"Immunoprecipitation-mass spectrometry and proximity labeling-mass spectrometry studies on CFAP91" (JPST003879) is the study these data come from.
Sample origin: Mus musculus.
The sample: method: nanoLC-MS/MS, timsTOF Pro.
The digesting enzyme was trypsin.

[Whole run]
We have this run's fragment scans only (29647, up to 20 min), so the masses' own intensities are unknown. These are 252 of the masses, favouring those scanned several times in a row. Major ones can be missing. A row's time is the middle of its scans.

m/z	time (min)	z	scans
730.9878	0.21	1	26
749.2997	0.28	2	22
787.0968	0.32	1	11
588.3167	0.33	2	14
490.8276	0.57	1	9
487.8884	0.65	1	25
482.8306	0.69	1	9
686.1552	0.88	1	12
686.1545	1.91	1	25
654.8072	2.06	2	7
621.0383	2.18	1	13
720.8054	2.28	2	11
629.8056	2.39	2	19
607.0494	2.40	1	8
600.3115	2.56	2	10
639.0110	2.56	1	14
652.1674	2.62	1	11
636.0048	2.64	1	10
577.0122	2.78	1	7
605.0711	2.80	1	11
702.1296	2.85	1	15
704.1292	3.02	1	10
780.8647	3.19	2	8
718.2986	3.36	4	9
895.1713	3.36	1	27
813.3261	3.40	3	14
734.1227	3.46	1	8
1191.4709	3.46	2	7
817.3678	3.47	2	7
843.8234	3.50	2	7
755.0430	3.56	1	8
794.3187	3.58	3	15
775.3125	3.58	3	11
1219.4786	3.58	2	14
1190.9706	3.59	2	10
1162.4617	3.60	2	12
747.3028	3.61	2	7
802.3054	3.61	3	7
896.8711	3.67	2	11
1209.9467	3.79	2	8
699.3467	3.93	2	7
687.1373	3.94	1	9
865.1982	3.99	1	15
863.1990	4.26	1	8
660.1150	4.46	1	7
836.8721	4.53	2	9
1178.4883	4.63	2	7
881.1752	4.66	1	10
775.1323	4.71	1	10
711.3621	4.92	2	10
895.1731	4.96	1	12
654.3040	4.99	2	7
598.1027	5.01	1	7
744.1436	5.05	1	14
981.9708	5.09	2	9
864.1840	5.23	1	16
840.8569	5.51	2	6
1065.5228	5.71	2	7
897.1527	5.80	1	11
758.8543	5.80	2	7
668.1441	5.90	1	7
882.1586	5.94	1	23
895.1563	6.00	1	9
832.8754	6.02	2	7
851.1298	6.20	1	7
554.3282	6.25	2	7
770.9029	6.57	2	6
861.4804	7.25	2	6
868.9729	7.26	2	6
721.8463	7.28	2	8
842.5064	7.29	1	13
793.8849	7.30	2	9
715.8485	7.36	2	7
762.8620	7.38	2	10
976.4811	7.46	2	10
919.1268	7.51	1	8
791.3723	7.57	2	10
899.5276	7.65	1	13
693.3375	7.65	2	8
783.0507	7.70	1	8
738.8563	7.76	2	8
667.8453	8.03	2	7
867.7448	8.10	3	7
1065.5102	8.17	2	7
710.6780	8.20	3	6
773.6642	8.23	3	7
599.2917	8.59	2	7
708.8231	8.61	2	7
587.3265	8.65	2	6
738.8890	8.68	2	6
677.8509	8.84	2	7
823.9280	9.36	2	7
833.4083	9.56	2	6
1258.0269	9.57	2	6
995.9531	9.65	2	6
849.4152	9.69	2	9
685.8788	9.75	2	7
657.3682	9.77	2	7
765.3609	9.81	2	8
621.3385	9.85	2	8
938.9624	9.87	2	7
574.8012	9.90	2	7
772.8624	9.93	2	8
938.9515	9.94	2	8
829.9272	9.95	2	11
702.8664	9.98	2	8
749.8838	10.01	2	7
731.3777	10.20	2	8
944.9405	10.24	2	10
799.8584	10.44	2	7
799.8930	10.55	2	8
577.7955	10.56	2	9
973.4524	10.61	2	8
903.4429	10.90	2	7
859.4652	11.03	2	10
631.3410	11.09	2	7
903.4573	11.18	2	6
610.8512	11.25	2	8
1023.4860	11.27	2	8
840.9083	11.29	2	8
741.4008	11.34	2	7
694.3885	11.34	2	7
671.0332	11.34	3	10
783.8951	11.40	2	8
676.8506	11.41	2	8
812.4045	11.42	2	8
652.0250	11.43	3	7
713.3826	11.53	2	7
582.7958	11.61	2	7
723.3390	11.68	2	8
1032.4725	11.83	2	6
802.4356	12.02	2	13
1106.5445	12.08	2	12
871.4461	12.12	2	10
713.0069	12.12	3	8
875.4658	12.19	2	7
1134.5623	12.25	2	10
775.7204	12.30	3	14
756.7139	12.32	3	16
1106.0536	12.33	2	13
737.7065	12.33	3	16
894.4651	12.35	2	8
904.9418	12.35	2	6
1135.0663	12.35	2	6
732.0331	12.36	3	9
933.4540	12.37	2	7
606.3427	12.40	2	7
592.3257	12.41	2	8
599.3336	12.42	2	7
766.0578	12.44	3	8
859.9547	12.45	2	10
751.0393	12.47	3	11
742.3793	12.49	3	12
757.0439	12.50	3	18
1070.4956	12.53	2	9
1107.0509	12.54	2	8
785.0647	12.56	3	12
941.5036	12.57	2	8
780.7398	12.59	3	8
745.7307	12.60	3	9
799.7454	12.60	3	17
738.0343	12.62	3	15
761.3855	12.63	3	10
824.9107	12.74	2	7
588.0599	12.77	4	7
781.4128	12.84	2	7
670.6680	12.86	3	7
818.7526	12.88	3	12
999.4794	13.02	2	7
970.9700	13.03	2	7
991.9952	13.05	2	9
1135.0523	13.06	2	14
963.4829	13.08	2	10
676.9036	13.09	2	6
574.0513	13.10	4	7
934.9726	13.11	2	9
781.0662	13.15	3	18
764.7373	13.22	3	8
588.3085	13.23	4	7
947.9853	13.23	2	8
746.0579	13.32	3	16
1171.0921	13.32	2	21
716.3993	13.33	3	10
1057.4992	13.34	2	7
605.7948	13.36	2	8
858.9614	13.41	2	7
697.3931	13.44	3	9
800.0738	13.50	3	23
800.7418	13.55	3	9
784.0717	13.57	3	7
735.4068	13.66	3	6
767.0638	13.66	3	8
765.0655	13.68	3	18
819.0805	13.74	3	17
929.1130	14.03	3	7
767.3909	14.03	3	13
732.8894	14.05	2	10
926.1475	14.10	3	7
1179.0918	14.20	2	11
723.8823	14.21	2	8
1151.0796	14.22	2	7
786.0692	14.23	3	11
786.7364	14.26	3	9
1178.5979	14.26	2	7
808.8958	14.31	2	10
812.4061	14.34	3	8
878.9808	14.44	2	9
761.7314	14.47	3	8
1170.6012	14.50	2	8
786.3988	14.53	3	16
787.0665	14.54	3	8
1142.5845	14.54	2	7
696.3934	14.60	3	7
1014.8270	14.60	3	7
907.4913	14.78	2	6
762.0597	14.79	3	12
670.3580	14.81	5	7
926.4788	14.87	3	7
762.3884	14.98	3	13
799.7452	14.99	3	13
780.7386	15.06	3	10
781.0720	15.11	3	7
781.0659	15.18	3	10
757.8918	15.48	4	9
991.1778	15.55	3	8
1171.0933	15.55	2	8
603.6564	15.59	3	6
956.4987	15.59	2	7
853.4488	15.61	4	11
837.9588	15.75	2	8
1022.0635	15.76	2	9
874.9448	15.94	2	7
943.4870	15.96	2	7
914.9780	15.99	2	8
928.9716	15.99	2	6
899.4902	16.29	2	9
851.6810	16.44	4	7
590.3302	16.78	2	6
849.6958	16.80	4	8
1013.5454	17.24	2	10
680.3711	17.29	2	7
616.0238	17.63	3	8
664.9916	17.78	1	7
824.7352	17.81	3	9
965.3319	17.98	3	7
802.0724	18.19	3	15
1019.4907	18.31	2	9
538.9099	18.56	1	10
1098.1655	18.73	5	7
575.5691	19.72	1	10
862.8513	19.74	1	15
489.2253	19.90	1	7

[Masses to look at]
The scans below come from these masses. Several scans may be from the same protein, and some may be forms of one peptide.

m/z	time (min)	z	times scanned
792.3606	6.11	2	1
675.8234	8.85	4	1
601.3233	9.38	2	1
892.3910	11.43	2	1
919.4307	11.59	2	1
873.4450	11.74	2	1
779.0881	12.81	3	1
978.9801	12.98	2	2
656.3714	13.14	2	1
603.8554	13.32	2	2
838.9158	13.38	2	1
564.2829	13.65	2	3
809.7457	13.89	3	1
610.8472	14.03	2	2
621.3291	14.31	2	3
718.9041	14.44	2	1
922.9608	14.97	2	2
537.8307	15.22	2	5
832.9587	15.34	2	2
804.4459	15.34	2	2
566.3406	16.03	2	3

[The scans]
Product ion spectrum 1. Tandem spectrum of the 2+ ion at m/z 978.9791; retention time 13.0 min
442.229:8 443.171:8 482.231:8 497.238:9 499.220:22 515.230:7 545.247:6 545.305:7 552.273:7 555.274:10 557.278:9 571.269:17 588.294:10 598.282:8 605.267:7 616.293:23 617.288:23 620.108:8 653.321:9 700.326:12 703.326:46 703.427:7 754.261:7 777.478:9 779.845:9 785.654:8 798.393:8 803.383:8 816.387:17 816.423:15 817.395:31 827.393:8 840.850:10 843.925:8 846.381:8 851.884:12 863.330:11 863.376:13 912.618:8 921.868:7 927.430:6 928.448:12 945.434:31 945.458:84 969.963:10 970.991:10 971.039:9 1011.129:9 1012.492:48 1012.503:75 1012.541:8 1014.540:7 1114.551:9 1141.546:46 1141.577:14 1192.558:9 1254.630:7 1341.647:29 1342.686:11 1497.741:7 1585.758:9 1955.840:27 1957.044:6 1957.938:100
Interpreted peaks: 499.220 [b6-H2O] | 552.273 [y4] | 571.269 [y9^2+] | 588.294 [a7] | 598.282 [b7-H2O] | 616.293 [b7] | 653.321 [y5] | 703.326 [b8] | 798.393 [b9-H2O] | 816.387 [y6] | 816.423 [b9] | 927.430 [b10-H2O] | 945.458 [b10] | 969.963 [parent-H2O^2+] | 1012.503 [y8] | 1141.546 [y9] | 1141.577 [b12] | 1254.630 [y10] | 1341.647 [y11] | 1497.741 [y13]
Peptide call: AAETSGVSLEPVYTETFR
Probability: 90%
From: EF-hand calcium-binding domain-containing protein 5 (Efcab5, A0JP43)

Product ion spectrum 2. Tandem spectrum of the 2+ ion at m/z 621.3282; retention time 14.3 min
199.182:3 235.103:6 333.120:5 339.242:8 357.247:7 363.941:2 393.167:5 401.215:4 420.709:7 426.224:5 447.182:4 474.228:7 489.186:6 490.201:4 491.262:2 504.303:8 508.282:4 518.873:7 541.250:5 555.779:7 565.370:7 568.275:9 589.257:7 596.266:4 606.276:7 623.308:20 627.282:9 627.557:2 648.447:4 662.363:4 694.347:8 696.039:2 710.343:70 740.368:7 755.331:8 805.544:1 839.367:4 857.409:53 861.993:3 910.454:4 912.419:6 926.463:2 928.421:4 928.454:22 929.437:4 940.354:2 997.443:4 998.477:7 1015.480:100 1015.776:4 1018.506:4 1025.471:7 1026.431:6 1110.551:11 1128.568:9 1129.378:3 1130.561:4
Interpreted peaks: 199.182 [a2] | 491.262 [y4-NH3] | 508.282 [y4] | 555.779 [y10-H2O^2+] | 606.276 [y5-NH3] | 623.308 [y5] | 710.343 [y6] | 857.409 [y7] | 910.454 [y8-H2O] | 928.454 [y8] | 998.477 [y9-NH3] | 1015.480 [y9] | 1110.551 [y10-H2O] | 1128.568 [y10]
Peptide call: LLSAFSDFVSR
Probability: 99%
From: RNA-binding protein 44 (Rbm44, Q3V089)

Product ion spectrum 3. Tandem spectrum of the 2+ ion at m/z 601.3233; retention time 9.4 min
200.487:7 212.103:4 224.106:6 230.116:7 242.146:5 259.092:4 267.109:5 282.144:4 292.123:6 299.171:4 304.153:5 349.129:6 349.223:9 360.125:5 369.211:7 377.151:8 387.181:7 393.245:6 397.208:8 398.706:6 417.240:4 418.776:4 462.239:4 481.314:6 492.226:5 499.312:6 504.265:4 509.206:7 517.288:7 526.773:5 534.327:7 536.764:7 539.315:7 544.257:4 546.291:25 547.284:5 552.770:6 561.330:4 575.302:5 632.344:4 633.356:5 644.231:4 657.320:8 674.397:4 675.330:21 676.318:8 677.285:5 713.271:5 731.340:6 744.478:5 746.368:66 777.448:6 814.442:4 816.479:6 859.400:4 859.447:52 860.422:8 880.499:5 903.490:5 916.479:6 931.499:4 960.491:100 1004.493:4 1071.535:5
Interpreted peaks: 242.146 [b2] | 259.092 [internal-EE] | 417.240 [y3] | 546.291 [y4] | 657.320 [y5-H2O] | 675.330 [y5] | 746.368 [y6] | 859.447 [y7] | 960.491 [y8] | 1071.535 [y9-NH3]
Peptide call: LQTIAEEIER
Probability: 99%
From: 17-beta-hydroxysteroid dehydrogenase type 3 (Hsd17b3, P70385)

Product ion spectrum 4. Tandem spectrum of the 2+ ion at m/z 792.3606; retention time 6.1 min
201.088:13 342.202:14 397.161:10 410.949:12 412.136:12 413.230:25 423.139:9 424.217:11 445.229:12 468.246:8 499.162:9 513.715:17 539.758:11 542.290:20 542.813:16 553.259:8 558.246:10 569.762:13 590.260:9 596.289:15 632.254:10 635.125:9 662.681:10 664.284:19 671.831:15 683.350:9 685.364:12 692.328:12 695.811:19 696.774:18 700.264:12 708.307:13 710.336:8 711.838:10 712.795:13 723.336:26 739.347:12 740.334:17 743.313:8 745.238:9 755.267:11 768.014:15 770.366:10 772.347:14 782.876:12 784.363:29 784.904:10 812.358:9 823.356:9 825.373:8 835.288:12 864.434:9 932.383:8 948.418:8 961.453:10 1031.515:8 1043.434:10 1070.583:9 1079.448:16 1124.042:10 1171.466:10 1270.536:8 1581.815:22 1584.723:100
Interpreted peaks: 201.088 [b2] | 424.217 [y3] | 542.290 [b5] | 553.259 [y4] | 692.328 [y12^2+] | 823.356 [y7-NH3] | 1171.466 [y10] | 1270.536 [y11]
Peptide call: EAIVESDSEAENYK
Probability: 90%
From: Intermembrane lipid transfer protein VPS13A (Vps13a, Q5H8C4)

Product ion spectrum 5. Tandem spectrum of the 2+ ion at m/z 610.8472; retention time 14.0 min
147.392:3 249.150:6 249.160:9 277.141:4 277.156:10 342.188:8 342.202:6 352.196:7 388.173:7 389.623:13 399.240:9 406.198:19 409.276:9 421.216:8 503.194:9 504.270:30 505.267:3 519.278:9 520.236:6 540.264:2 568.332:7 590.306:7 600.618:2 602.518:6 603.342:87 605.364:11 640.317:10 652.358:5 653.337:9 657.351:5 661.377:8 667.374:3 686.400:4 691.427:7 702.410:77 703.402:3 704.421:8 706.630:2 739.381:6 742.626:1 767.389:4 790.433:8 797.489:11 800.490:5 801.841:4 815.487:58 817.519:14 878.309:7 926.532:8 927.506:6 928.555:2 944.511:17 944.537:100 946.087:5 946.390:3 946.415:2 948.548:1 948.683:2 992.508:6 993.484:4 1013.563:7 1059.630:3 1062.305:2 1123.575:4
Interpreted peaks: 249.160 [a2] | 277.156 [b2] | 342.202 [internal-ELV] | 399.240 [y3-H2O] | 406.198 [b3] | 504.270 [y4] | 519.278 [b4] | 603.342 [y5] | 702.410 [y6] | 797.489 [y7-H2O] | 815.487 [y7] | 926.532 [y8-H2O] | 927.506 [y8-NH3] | 944.537 [y8]
Peptide call: YIELVVSELR
Probability: 99%
From: EF-hand calcium-binding domain-containing protein 5 (Efcab5, A0JP43)

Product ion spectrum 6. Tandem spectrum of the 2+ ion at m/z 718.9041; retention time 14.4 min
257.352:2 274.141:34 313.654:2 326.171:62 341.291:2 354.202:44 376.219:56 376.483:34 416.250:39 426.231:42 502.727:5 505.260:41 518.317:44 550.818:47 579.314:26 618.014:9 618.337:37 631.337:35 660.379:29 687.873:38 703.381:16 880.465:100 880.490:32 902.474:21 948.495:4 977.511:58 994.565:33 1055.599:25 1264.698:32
Interpreted peaks: 274.141 [b3] | 376.219 [y3] | 426.231 [b5-H2O] | 505.260 [y4] | 618.337 [y5] | 880.465 [y7] | 1264.698 [y11]
Peptide call: TATGLLYVIETQK
Probability: 99%
From: Intermembrane lipid transfer protein VPS13A (Vps13a, Q5H8C4)

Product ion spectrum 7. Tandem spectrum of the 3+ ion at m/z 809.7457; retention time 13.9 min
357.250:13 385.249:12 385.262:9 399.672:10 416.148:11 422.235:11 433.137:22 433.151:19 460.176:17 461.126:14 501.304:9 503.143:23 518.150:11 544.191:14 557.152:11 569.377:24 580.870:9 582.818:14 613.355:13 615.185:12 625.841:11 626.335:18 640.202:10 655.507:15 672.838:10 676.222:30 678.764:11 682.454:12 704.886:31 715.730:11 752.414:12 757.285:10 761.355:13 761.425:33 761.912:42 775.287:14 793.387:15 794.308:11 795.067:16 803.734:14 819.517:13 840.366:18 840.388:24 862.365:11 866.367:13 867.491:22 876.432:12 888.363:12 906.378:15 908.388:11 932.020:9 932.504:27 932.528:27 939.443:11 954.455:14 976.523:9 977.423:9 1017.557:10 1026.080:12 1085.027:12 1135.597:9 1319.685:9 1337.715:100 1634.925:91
Interpreted peaks: 385.262 [y3] | 569.377 [y5] | 625.841 [y12^2+] | 676.222 [b6-H2O] | 682.454 [y6] | 704.886 [y14^2+] | 752.414 [y15-H2O^2+] | 761.425 [y15^2+] | 775.287 [b7-H2O] | 803.734 [parent-H2O^3+] | 819.517 [y7] | 867.491 [y17^2+] | 888.363 [b8-H2O] | 906.378 [b8] | 932.020 [y18^2+] | 1017.557 [y20-NH3^2+] | 1026.080 [y20^2+] | 1319.685 [y13-H2O] | 1337.715 [y13] | 1634.925 [y16]
Peptide call: C[Carbamidomethyl]TDTSEVILASSGGETHIAIPLR
Probability: 99%
From: EF-hand calcium-binding domain-containing protein 5 (Efcab5, A0JP43)

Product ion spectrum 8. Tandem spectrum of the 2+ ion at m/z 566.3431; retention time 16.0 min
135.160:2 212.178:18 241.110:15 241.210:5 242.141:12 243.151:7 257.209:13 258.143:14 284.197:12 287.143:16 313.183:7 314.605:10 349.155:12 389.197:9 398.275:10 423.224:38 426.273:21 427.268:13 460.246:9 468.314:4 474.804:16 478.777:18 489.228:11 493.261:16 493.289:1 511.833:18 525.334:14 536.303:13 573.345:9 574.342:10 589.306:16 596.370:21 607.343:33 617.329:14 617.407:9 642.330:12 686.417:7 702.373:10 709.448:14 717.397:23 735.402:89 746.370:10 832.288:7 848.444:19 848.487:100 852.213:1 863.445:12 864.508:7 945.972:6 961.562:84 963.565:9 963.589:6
Interpreted peaks: 258.143 [y2-H2O] | 284.197 [b2] | 313.183 [internal-LQA] | 423.224 [y3] | 525.334 [b4] | 536.303 [y4] | 596.370 [b5] | 607.343 [y5] | 709.448 [b6] | 717.397 [y6-H2O] | 735.402 [y6] | 848.487 [y7] | 961.562 [y8]
Peptide call: [Carbamidomethyl]-ILLQAIFEK
Probability: 90%
From: EF-hand calcium-binding domain-containing protein 5 (Efcab5, A0JP43)

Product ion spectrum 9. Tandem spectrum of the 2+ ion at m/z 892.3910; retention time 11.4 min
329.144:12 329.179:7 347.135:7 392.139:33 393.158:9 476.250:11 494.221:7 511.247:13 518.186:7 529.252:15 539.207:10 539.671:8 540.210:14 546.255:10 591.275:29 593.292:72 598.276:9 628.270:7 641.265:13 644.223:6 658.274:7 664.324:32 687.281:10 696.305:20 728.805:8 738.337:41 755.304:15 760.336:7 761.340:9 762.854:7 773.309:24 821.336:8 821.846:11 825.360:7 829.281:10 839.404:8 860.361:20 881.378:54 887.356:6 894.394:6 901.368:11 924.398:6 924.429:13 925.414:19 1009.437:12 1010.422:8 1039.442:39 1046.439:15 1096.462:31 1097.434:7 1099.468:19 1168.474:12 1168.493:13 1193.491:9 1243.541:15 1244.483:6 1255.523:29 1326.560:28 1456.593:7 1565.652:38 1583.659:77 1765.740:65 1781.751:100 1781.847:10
Interpreted peaks: 329.144 [internal-QEA] | 329.179 [b3] | 476.250 [y4] | 511.247 [b5-H2O] | 518.186 [internal-SEDW] | 529.252 [b5] | 591.275 [y5] | 598.276 [b6-H2O] | 628.270 [y10^2+] | 738.337 [y6] | 860.361 [b8] | 924.429 [y7] | 1039.442 [y8] | 1046.439 [b9] | 1168.493 [y9] | 1193.491 [b10] | 1255.523 [y10] | 1326.560 [y11] | 1565.652 [y13-H2O] | 1583.659 [y13]
Peptide call: TVQEASEDWFDATER
Probability: 99%
From: RNA-binding protein 44 (Rbm44, Q3V089)

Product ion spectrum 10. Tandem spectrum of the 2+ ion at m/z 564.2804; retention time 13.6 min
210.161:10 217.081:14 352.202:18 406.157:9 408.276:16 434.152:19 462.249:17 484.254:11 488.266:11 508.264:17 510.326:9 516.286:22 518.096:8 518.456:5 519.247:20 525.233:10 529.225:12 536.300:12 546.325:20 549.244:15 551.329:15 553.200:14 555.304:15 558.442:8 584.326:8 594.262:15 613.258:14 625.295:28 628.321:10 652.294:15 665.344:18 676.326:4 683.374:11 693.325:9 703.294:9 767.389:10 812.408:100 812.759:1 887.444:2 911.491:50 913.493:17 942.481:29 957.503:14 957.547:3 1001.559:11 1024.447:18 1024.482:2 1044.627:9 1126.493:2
Interpreted peaks: 217.081 [b2] | 406.157 [internal-FEE] | 536.300 [y4] | 665.344 [y5] | 703.294 [b6-H2O] | 812.408 [y6] | 911.491 [y7]
Peptide call: SEVFEEFLK
Probability: 95%
From: EF-hand calcium-binding domain-containing protein 5 (Efcab5, A0JP43)

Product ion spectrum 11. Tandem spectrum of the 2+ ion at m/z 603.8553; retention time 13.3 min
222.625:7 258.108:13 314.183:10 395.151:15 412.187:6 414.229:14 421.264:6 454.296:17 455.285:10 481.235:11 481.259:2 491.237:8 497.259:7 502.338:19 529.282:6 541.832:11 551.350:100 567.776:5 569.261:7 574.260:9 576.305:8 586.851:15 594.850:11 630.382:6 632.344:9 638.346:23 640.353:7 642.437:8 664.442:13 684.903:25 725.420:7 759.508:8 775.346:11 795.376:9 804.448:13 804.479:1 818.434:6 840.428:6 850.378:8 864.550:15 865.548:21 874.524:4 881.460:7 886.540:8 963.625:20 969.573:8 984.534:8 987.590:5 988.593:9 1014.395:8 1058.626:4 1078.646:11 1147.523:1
Interpreted peaks: 412.187 [b4-H2O] | 454.296 [y4] | 551.350 [y5] | 594.850 [parent-H2O^2+] | 638.346 [b6-H2O] | 664.442 [y6] | 864.550 [y8] | 963.625 [y9] | 1078.646 [y10]
Peptide call: QDVSIIPPLPK
Probability: 99%
From: EF-hand calcium-binding domain-containing protein 5 (Efcab5, A0JP43)

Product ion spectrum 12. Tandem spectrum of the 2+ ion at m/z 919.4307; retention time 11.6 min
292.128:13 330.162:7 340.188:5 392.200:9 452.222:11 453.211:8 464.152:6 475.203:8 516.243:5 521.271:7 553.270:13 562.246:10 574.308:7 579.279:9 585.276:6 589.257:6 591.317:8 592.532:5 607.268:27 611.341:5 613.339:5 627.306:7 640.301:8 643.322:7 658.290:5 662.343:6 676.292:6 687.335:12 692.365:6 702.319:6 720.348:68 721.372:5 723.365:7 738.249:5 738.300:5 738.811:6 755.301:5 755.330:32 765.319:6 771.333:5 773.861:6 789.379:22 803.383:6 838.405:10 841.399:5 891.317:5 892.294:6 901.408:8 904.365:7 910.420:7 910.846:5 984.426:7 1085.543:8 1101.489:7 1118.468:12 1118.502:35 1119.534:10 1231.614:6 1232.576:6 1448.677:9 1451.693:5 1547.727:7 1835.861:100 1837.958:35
Interpreted peaks: 292.128 [b2] | 330.162 [internal-SEI] | 452.222 [y3] | 516.243 [y8^2+] | 553.270 [y4] | 589.257 [b5-H2O] | 607.268 [b5] | 640.301 [y5] | 720.348 [b6] | 738.300 [y6-NH3] | 755.330 [y6] | 773.861 [y13^2+] | 789.379 [b7-H2O] | 910.420 [parent-H2O^2+] | 1101.489 [y9-NH3] | 1118.502 [y9]
Peptide call: YQVSEISIYDSTNYR
Probability: 99%
From: RNA-binding protein 44 (Rbm44, Q3V089)

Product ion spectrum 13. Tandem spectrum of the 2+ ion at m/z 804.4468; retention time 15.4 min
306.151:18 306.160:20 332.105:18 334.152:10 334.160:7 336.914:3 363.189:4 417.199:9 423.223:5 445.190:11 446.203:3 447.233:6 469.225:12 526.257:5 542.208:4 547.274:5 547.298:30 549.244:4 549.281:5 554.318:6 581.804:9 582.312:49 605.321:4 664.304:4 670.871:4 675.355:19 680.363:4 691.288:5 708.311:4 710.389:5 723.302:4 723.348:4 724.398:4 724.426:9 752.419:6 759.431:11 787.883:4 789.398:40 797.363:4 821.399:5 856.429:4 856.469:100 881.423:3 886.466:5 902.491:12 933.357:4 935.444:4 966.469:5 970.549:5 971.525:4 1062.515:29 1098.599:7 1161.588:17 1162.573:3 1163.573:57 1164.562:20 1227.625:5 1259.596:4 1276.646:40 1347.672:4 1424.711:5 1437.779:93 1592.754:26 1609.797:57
Interpreted peaks: 363.189 [y3] | 469.225 [internal-PLEE] | 549.281 [y5] | 582.312 [internal-PLEEL] | 605.321 [y11-H2O^2+] | 670.871 [y12^2+] | 710.389 [y13-H2O^2+] | 724.426 [a7] | 752.419 [b7] | 759.431 [y7] | 856.469 [y8] | 1098.599 [y10] | 1227.625 [y11] | 1437.779 [y13]
Peptide call: GIPLEELPPLSVESK
Probability: 99%
From: RNA-binding protein 44 (Rbm44, Q3V089)
Another precursor seems to contribute: WFLTC[Carbamidomethyl]INQPQFR, 2+, precursor 805.40. Ions: 334.152 [b2] | 547.298 [y4] | 675.355 [y5] | 708.311 [b5] | 789.398 [y6] | 821.399 [b6] | 935.444 [b7] | 1062.515 [y8] | 1276.646 [y10]

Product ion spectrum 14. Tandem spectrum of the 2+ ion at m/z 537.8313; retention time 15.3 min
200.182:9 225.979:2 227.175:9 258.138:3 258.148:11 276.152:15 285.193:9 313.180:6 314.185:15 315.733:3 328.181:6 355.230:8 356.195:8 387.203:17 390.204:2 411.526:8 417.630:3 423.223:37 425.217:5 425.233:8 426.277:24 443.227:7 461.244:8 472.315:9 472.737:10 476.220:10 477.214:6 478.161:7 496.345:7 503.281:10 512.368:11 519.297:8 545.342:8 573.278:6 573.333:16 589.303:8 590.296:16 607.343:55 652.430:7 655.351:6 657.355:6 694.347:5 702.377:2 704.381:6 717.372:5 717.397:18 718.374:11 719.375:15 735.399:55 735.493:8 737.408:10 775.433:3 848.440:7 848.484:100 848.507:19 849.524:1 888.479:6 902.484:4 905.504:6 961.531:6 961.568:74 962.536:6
Against scan 8, this peptide measures about 57.02 Da lighter. Shared peaks include that scan's y3, y5, y6, y7 and y8. Moved by the same mass: scan 8's b2 to 227.175, b6 to 652.430.
Interpreted peaks: 227.175 [b2] | 258.148 [y2-H2O] | 276.152 [y2] | 355.230 [internal-LLQ] | 390.204 [internal-IFE] | 423.223 [y3] | 607.343 [y5] | 652.430 [b6] | 717.397 [y6-H2O] | 718.374 [y6-NH3] | 735.399 [y6] | 848.484 [y7] | 961.568 [y8]
Peptide call: ILLQAIFEK
Probability: 99%
From: EF-hand calcium-binding domain-containing protein 5 (Efcab5, A0JP43)

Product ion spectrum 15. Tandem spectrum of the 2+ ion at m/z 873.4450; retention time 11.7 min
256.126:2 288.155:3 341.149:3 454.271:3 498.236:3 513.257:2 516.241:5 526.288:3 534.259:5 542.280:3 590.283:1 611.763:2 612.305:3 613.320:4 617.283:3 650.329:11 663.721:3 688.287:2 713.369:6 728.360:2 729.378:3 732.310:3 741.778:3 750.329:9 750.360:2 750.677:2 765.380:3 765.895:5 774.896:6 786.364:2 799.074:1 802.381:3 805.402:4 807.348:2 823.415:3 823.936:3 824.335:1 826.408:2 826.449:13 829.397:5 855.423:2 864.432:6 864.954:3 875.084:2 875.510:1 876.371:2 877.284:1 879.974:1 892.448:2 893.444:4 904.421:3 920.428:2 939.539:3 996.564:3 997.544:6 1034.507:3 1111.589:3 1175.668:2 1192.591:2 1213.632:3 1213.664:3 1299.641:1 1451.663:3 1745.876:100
Interpreted peaks: 288.155 [internal-TSV] | 516.241 [b5-H2O] | 534.259 [b5] | 617.283 [b6-H2O] | 650.329 [y12^2+] | 713.369 [y6] | 732.310 [b7-H2O] | 750.329 [b7] | 765.380 [y14-H2O^2+] | 765.895 [y14-NH3^2+] | 807.348 [b8] | 826.449 [y7] | 864.432 [parent-H2O^2+] | 920.428 [b9] | 939.539 [y8] | 996.564 [y9] | 1111.589 [y10] | 1299.641 [y12] | 1745.876 [parent]
Peptide call: TPTFSTDGILTSVNHR
Probability: 90%
From: Cytoplasmic dynein 2 intermediate chain 1 (Dync2i1, Q8C761)

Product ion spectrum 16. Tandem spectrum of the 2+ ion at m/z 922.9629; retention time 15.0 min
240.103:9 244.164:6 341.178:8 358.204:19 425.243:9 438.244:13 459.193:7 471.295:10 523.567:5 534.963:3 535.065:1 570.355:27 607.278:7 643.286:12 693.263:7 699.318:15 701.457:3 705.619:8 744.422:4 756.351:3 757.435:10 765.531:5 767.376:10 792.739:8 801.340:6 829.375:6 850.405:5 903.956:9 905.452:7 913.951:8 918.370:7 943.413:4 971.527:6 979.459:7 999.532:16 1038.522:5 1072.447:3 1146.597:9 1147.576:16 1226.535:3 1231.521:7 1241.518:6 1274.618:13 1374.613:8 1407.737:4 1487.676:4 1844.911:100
Interpreted peaks: 244.164 [y2] | 341.178 [y3-NH3] | 358.204 [y3] | 471.295 [y4] | 570.355 [y5] | 699.318 [b6] | 829.375 [b7-NH3] | 850.405 [y14-NH3^2+] | 913.951 [parent-H2O^2+] | 943.413 [b8-NH3] | 999.532 [y8] | 1072.447 [b9-NH3] | 1146.597 [y9] | 1274.618 [y10] | 1374.613 [b11] | 1487.676 [b12] | 1844.911 [parent]
Peptide call: QALEEQFNEWVLNPK
Probability: 90%
From: EF-hand calcium-binding domain-containing protein 5 (Efcab5, A0JP43)

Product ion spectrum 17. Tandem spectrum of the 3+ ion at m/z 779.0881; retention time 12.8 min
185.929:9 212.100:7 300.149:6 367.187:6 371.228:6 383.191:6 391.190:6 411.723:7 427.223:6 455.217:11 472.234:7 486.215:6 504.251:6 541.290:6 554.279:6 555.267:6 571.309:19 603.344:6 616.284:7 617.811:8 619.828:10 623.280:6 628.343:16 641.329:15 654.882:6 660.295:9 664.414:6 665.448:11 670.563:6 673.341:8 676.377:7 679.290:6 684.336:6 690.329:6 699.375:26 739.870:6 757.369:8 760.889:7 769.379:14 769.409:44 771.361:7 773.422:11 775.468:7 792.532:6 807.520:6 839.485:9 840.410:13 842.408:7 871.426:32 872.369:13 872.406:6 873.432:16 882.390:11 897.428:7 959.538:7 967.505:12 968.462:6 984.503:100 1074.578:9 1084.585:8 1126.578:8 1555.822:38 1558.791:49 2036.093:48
Interpreted peaks: 383.191 [b3-H2O] | 486.215 [internal-INEE] | 554.279 [b9-H2O^2+] | 619.828 [b10^2+] | 628.343 [y5] | 676.377 [b11^2+] | 757.369 [y6] | 773.422 [parent-NH3^3+] | 839.485 [y14^2+] | 871.426 [y7] | 897.428 [b7-H2O] | 984.503 [y8] | 1074.578 [y18-NH3^2+] | 2036.093 [y17]
Peptide call: [Carbamidomethyl]-IETQEEKPLLLINEEQVPR
Probability: 35%
From: EF-hand calcium-binding domain-containing protein 5 (Efcab5, A0JP43), if the peptide is right

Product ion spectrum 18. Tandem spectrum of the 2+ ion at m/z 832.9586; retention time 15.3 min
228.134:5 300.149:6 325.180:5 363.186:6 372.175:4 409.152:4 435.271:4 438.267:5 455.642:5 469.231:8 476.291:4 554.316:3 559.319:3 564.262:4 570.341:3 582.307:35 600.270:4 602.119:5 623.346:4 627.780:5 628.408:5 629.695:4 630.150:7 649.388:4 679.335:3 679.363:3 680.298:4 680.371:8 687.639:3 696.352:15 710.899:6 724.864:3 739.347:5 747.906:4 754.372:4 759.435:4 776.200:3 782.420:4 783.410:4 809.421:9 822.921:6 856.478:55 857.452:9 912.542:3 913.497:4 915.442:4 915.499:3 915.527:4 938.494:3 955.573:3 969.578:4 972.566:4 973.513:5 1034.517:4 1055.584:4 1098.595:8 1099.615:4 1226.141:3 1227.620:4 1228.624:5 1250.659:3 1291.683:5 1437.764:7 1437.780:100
Compared with scan 13, the neutral mass is about 57.02 Da heavier. Recurring here: scan 13's y3, y7, y8, y10 and y13.
Interpreted peaks: 228.134 [b2] | 363.186 [y3] | 372.175 [internal-LEE] | 438.267 [b4] | 469.231 [internal-PLEE] | 679.363 [internal-PLEELP] | 696.352 [b6] | 759.435 [y7] | 856.478 [y8] | 969.578 [y9] | 1098.595 [y10] | 1437.780 [y13]
Peptide call: [Carbamidomethyl]-GIPLEELPPLSVESK
Probability: 75%
From: RNA-binding protein 44 (Rbm44, Q3V089), if the peptide is right

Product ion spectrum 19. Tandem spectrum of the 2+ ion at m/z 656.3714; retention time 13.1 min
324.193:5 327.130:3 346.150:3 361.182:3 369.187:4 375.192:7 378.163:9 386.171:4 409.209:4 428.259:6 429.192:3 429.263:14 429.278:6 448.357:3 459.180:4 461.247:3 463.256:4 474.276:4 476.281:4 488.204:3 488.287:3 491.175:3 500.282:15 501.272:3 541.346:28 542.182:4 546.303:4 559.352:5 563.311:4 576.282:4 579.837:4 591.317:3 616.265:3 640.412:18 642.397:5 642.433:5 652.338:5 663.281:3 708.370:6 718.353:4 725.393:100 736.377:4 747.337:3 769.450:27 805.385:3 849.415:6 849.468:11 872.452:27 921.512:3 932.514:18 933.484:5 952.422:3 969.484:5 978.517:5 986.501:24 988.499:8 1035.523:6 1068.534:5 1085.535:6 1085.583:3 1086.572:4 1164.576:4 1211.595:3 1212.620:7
Interpreted peaks: 500.282 [y4] | 591.317 [y10-NH3^2+] | 708.370 [y6-NH3] | 725.393 [y6] | 872.452 [y7] | 969.484 [y8-NH3] | 986.501 [y8] | 1068.534 [y9-NH3] | 1085.583 [y9]
Peptide call: LLVNFPQPVER
Probability: 99%
From: Dynein axonemal assembly factor 6 (Dnaaf6, Q3KNI6)
Another precursor seems to contribute: VDYYEVLGVPR, 2+, precursor 655.34. Ions: 378.163 [b3] | 428.259 [y4] | 541.346 [y5] | 640.412 [y6] | 769.450 [y7] | 932.514 [y8]

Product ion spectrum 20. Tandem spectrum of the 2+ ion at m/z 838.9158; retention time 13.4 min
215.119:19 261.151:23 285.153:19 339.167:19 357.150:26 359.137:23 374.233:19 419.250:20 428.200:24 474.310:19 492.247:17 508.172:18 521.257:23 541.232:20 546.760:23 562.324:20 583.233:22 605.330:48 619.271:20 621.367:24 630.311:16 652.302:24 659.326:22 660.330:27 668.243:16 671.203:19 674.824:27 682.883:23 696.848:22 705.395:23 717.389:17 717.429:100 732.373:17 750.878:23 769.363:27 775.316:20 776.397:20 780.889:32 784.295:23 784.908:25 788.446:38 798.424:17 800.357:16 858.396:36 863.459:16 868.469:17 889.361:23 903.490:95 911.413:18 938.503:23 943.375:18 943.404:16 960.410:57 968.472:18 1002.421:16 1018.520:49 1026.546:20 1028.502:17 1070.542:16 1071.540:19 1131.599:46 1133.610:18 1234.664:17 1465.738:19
Interpreted peaks: 261.151 [y2] | 285.153 [b3] | 374.233 [y3] | 659.326 [b6] | 696.848 [y12^2+] | 717.429 [y6] | 732.373 [y13^2+] | 889.361 [b8] | 903.490 [y8] | 943.375 [b9-NH3] | 960.410 [b9] | 1018.520 [y9] | 1131.599 [y10]
Peptide call: NVAC[Carbamidomethyl]TLDDAPFVLNK
Probability: 99%
From: EF-hand calcium-binding domain-containing protein 5 (Efcab5, A0JP43)

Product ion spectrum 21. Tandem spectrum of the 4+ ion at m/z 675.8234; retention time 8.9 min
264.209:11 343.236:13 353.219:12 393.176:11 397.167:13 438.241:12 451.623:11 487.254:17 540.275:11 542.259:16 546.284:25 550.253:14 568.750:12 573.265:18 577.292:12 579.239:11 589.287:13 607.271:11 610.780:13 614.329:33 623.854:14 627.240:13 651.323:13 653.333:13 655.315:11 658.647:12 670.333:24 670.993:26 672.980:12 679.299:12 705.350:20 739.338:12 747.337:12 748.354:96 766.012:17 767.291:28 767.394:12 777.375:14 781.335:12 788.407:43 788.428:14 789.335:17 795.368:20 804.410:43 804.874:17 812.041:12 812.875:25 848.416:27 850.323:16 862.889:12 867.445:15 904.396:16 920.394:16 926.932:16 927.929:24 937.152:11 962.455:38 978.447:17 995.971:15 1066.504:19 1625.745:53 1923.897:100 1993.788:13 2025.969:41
Interpreted peaks: 353.219 [b4-H2O] | 542.259 [y15^3+] | 577.292 [y6] | 705.350 [y7] | 748.354 [y14^2+] | 777.375 [b7] | 804.410 [y8] | 812.875 [y15^2+] | 848.416 [b8] | 926.932 [y17^2+] | 962.455 [y18^2+] | 1923.897 [y18]
Peptide call: VAVTDYQAEVEGSC[Carbamidomethyl]LHHVQGSATNK
Probability: 90%
From: RNA-binding protein 44 (Rbm44, Q3V089)

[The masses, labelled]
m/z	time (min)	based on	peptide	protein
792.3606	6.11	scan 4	EAIVESDSEAENYK	Vps13a
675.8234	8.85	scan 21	VAVTDYQAEVEGSC[Carbamidomethyl]LHHVQGSATNK	Rbm44
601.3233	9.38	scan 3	LQTIAEEIER	Hsd17b3
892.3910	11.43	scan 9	TVQEASEDWFDATER	Rbm44
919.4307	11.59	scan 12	YQVSEISIYDSTNYR	Rbm44
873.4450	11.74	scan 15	TPTFSTDGILTSVNHR	Dync2i1
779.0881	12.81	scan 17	[Carbamidomethyl]-IETQEEKPLLLINEEQVPR (only a guess)	Efcab5, if the peptide is right
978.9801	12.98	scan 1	AAETSGVSLEPVYTETFR	Efcab5
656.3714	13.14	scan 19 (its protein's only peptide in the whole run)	LLVNFPQPVER	Dnaaf6 (rests on one peptide)
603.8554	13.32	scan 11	QDVSIIPPLPK	Efcab5
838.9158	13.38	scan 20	NVAC[Carbamidomethyl]TLDDAPFVLNK	Efcab5
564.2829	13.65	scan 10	SEVFEEFLK	Efcab5
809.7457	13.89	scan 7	C[Carbamidomethyl]TDTSEVILASSGGETHIAIPLR	Efcab5
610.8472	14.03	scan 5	YIELVVSELR	Efcab5
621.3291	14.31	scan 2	LLSAFSDFVSR	Rbm44
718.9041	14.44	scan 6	TATGLLYVIETQK	Vps13a
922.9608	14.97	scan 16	QALEEQFNEWVLNPK	Efcab5
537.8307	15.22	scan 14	ILLQAIFEK	Efcab5
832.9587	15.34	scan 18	[Carbamidomethyl]-GIPLEELPPLSVESK (uncertain)	Rbm44, if the peptide is right
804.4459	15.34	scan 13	GIPLEELPPLSVESK	Rbm44
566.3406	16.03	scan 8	[Carbamidomethyl]-ILLQAIFEK	Efcab5

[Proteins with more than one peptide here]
- Scans 1, 5, 7, 8, 10, 11, 14, 16 and 20: 8 peptides of EF-hand calcium-binding domain-containing protein 5 (Efcab5, A0JP43). These scans cover residues 99-113, 131-139, 776-784, 842-851, 892-909, 946-960, 1137-1159 and 1377-1387 of its 1406 residues. Scan 17 may belong here too.
- Scans 2, 9, 12, 13 and 21: 5 peptides of RNA-binding protein 44 (Rbm44, Q3V089). These scans cover residues 391-415, 636-661, 739-753 and 815-829 of its 1013 residues. Scan 18 may belong here too.
- Scans 4 and 6: 2 peptides of Intermembrane lipid transfer protein VPS13A (Vps13a, Q5H8C4). These scans cover residues 629-641 and 1805-1818 of its 3166 residues.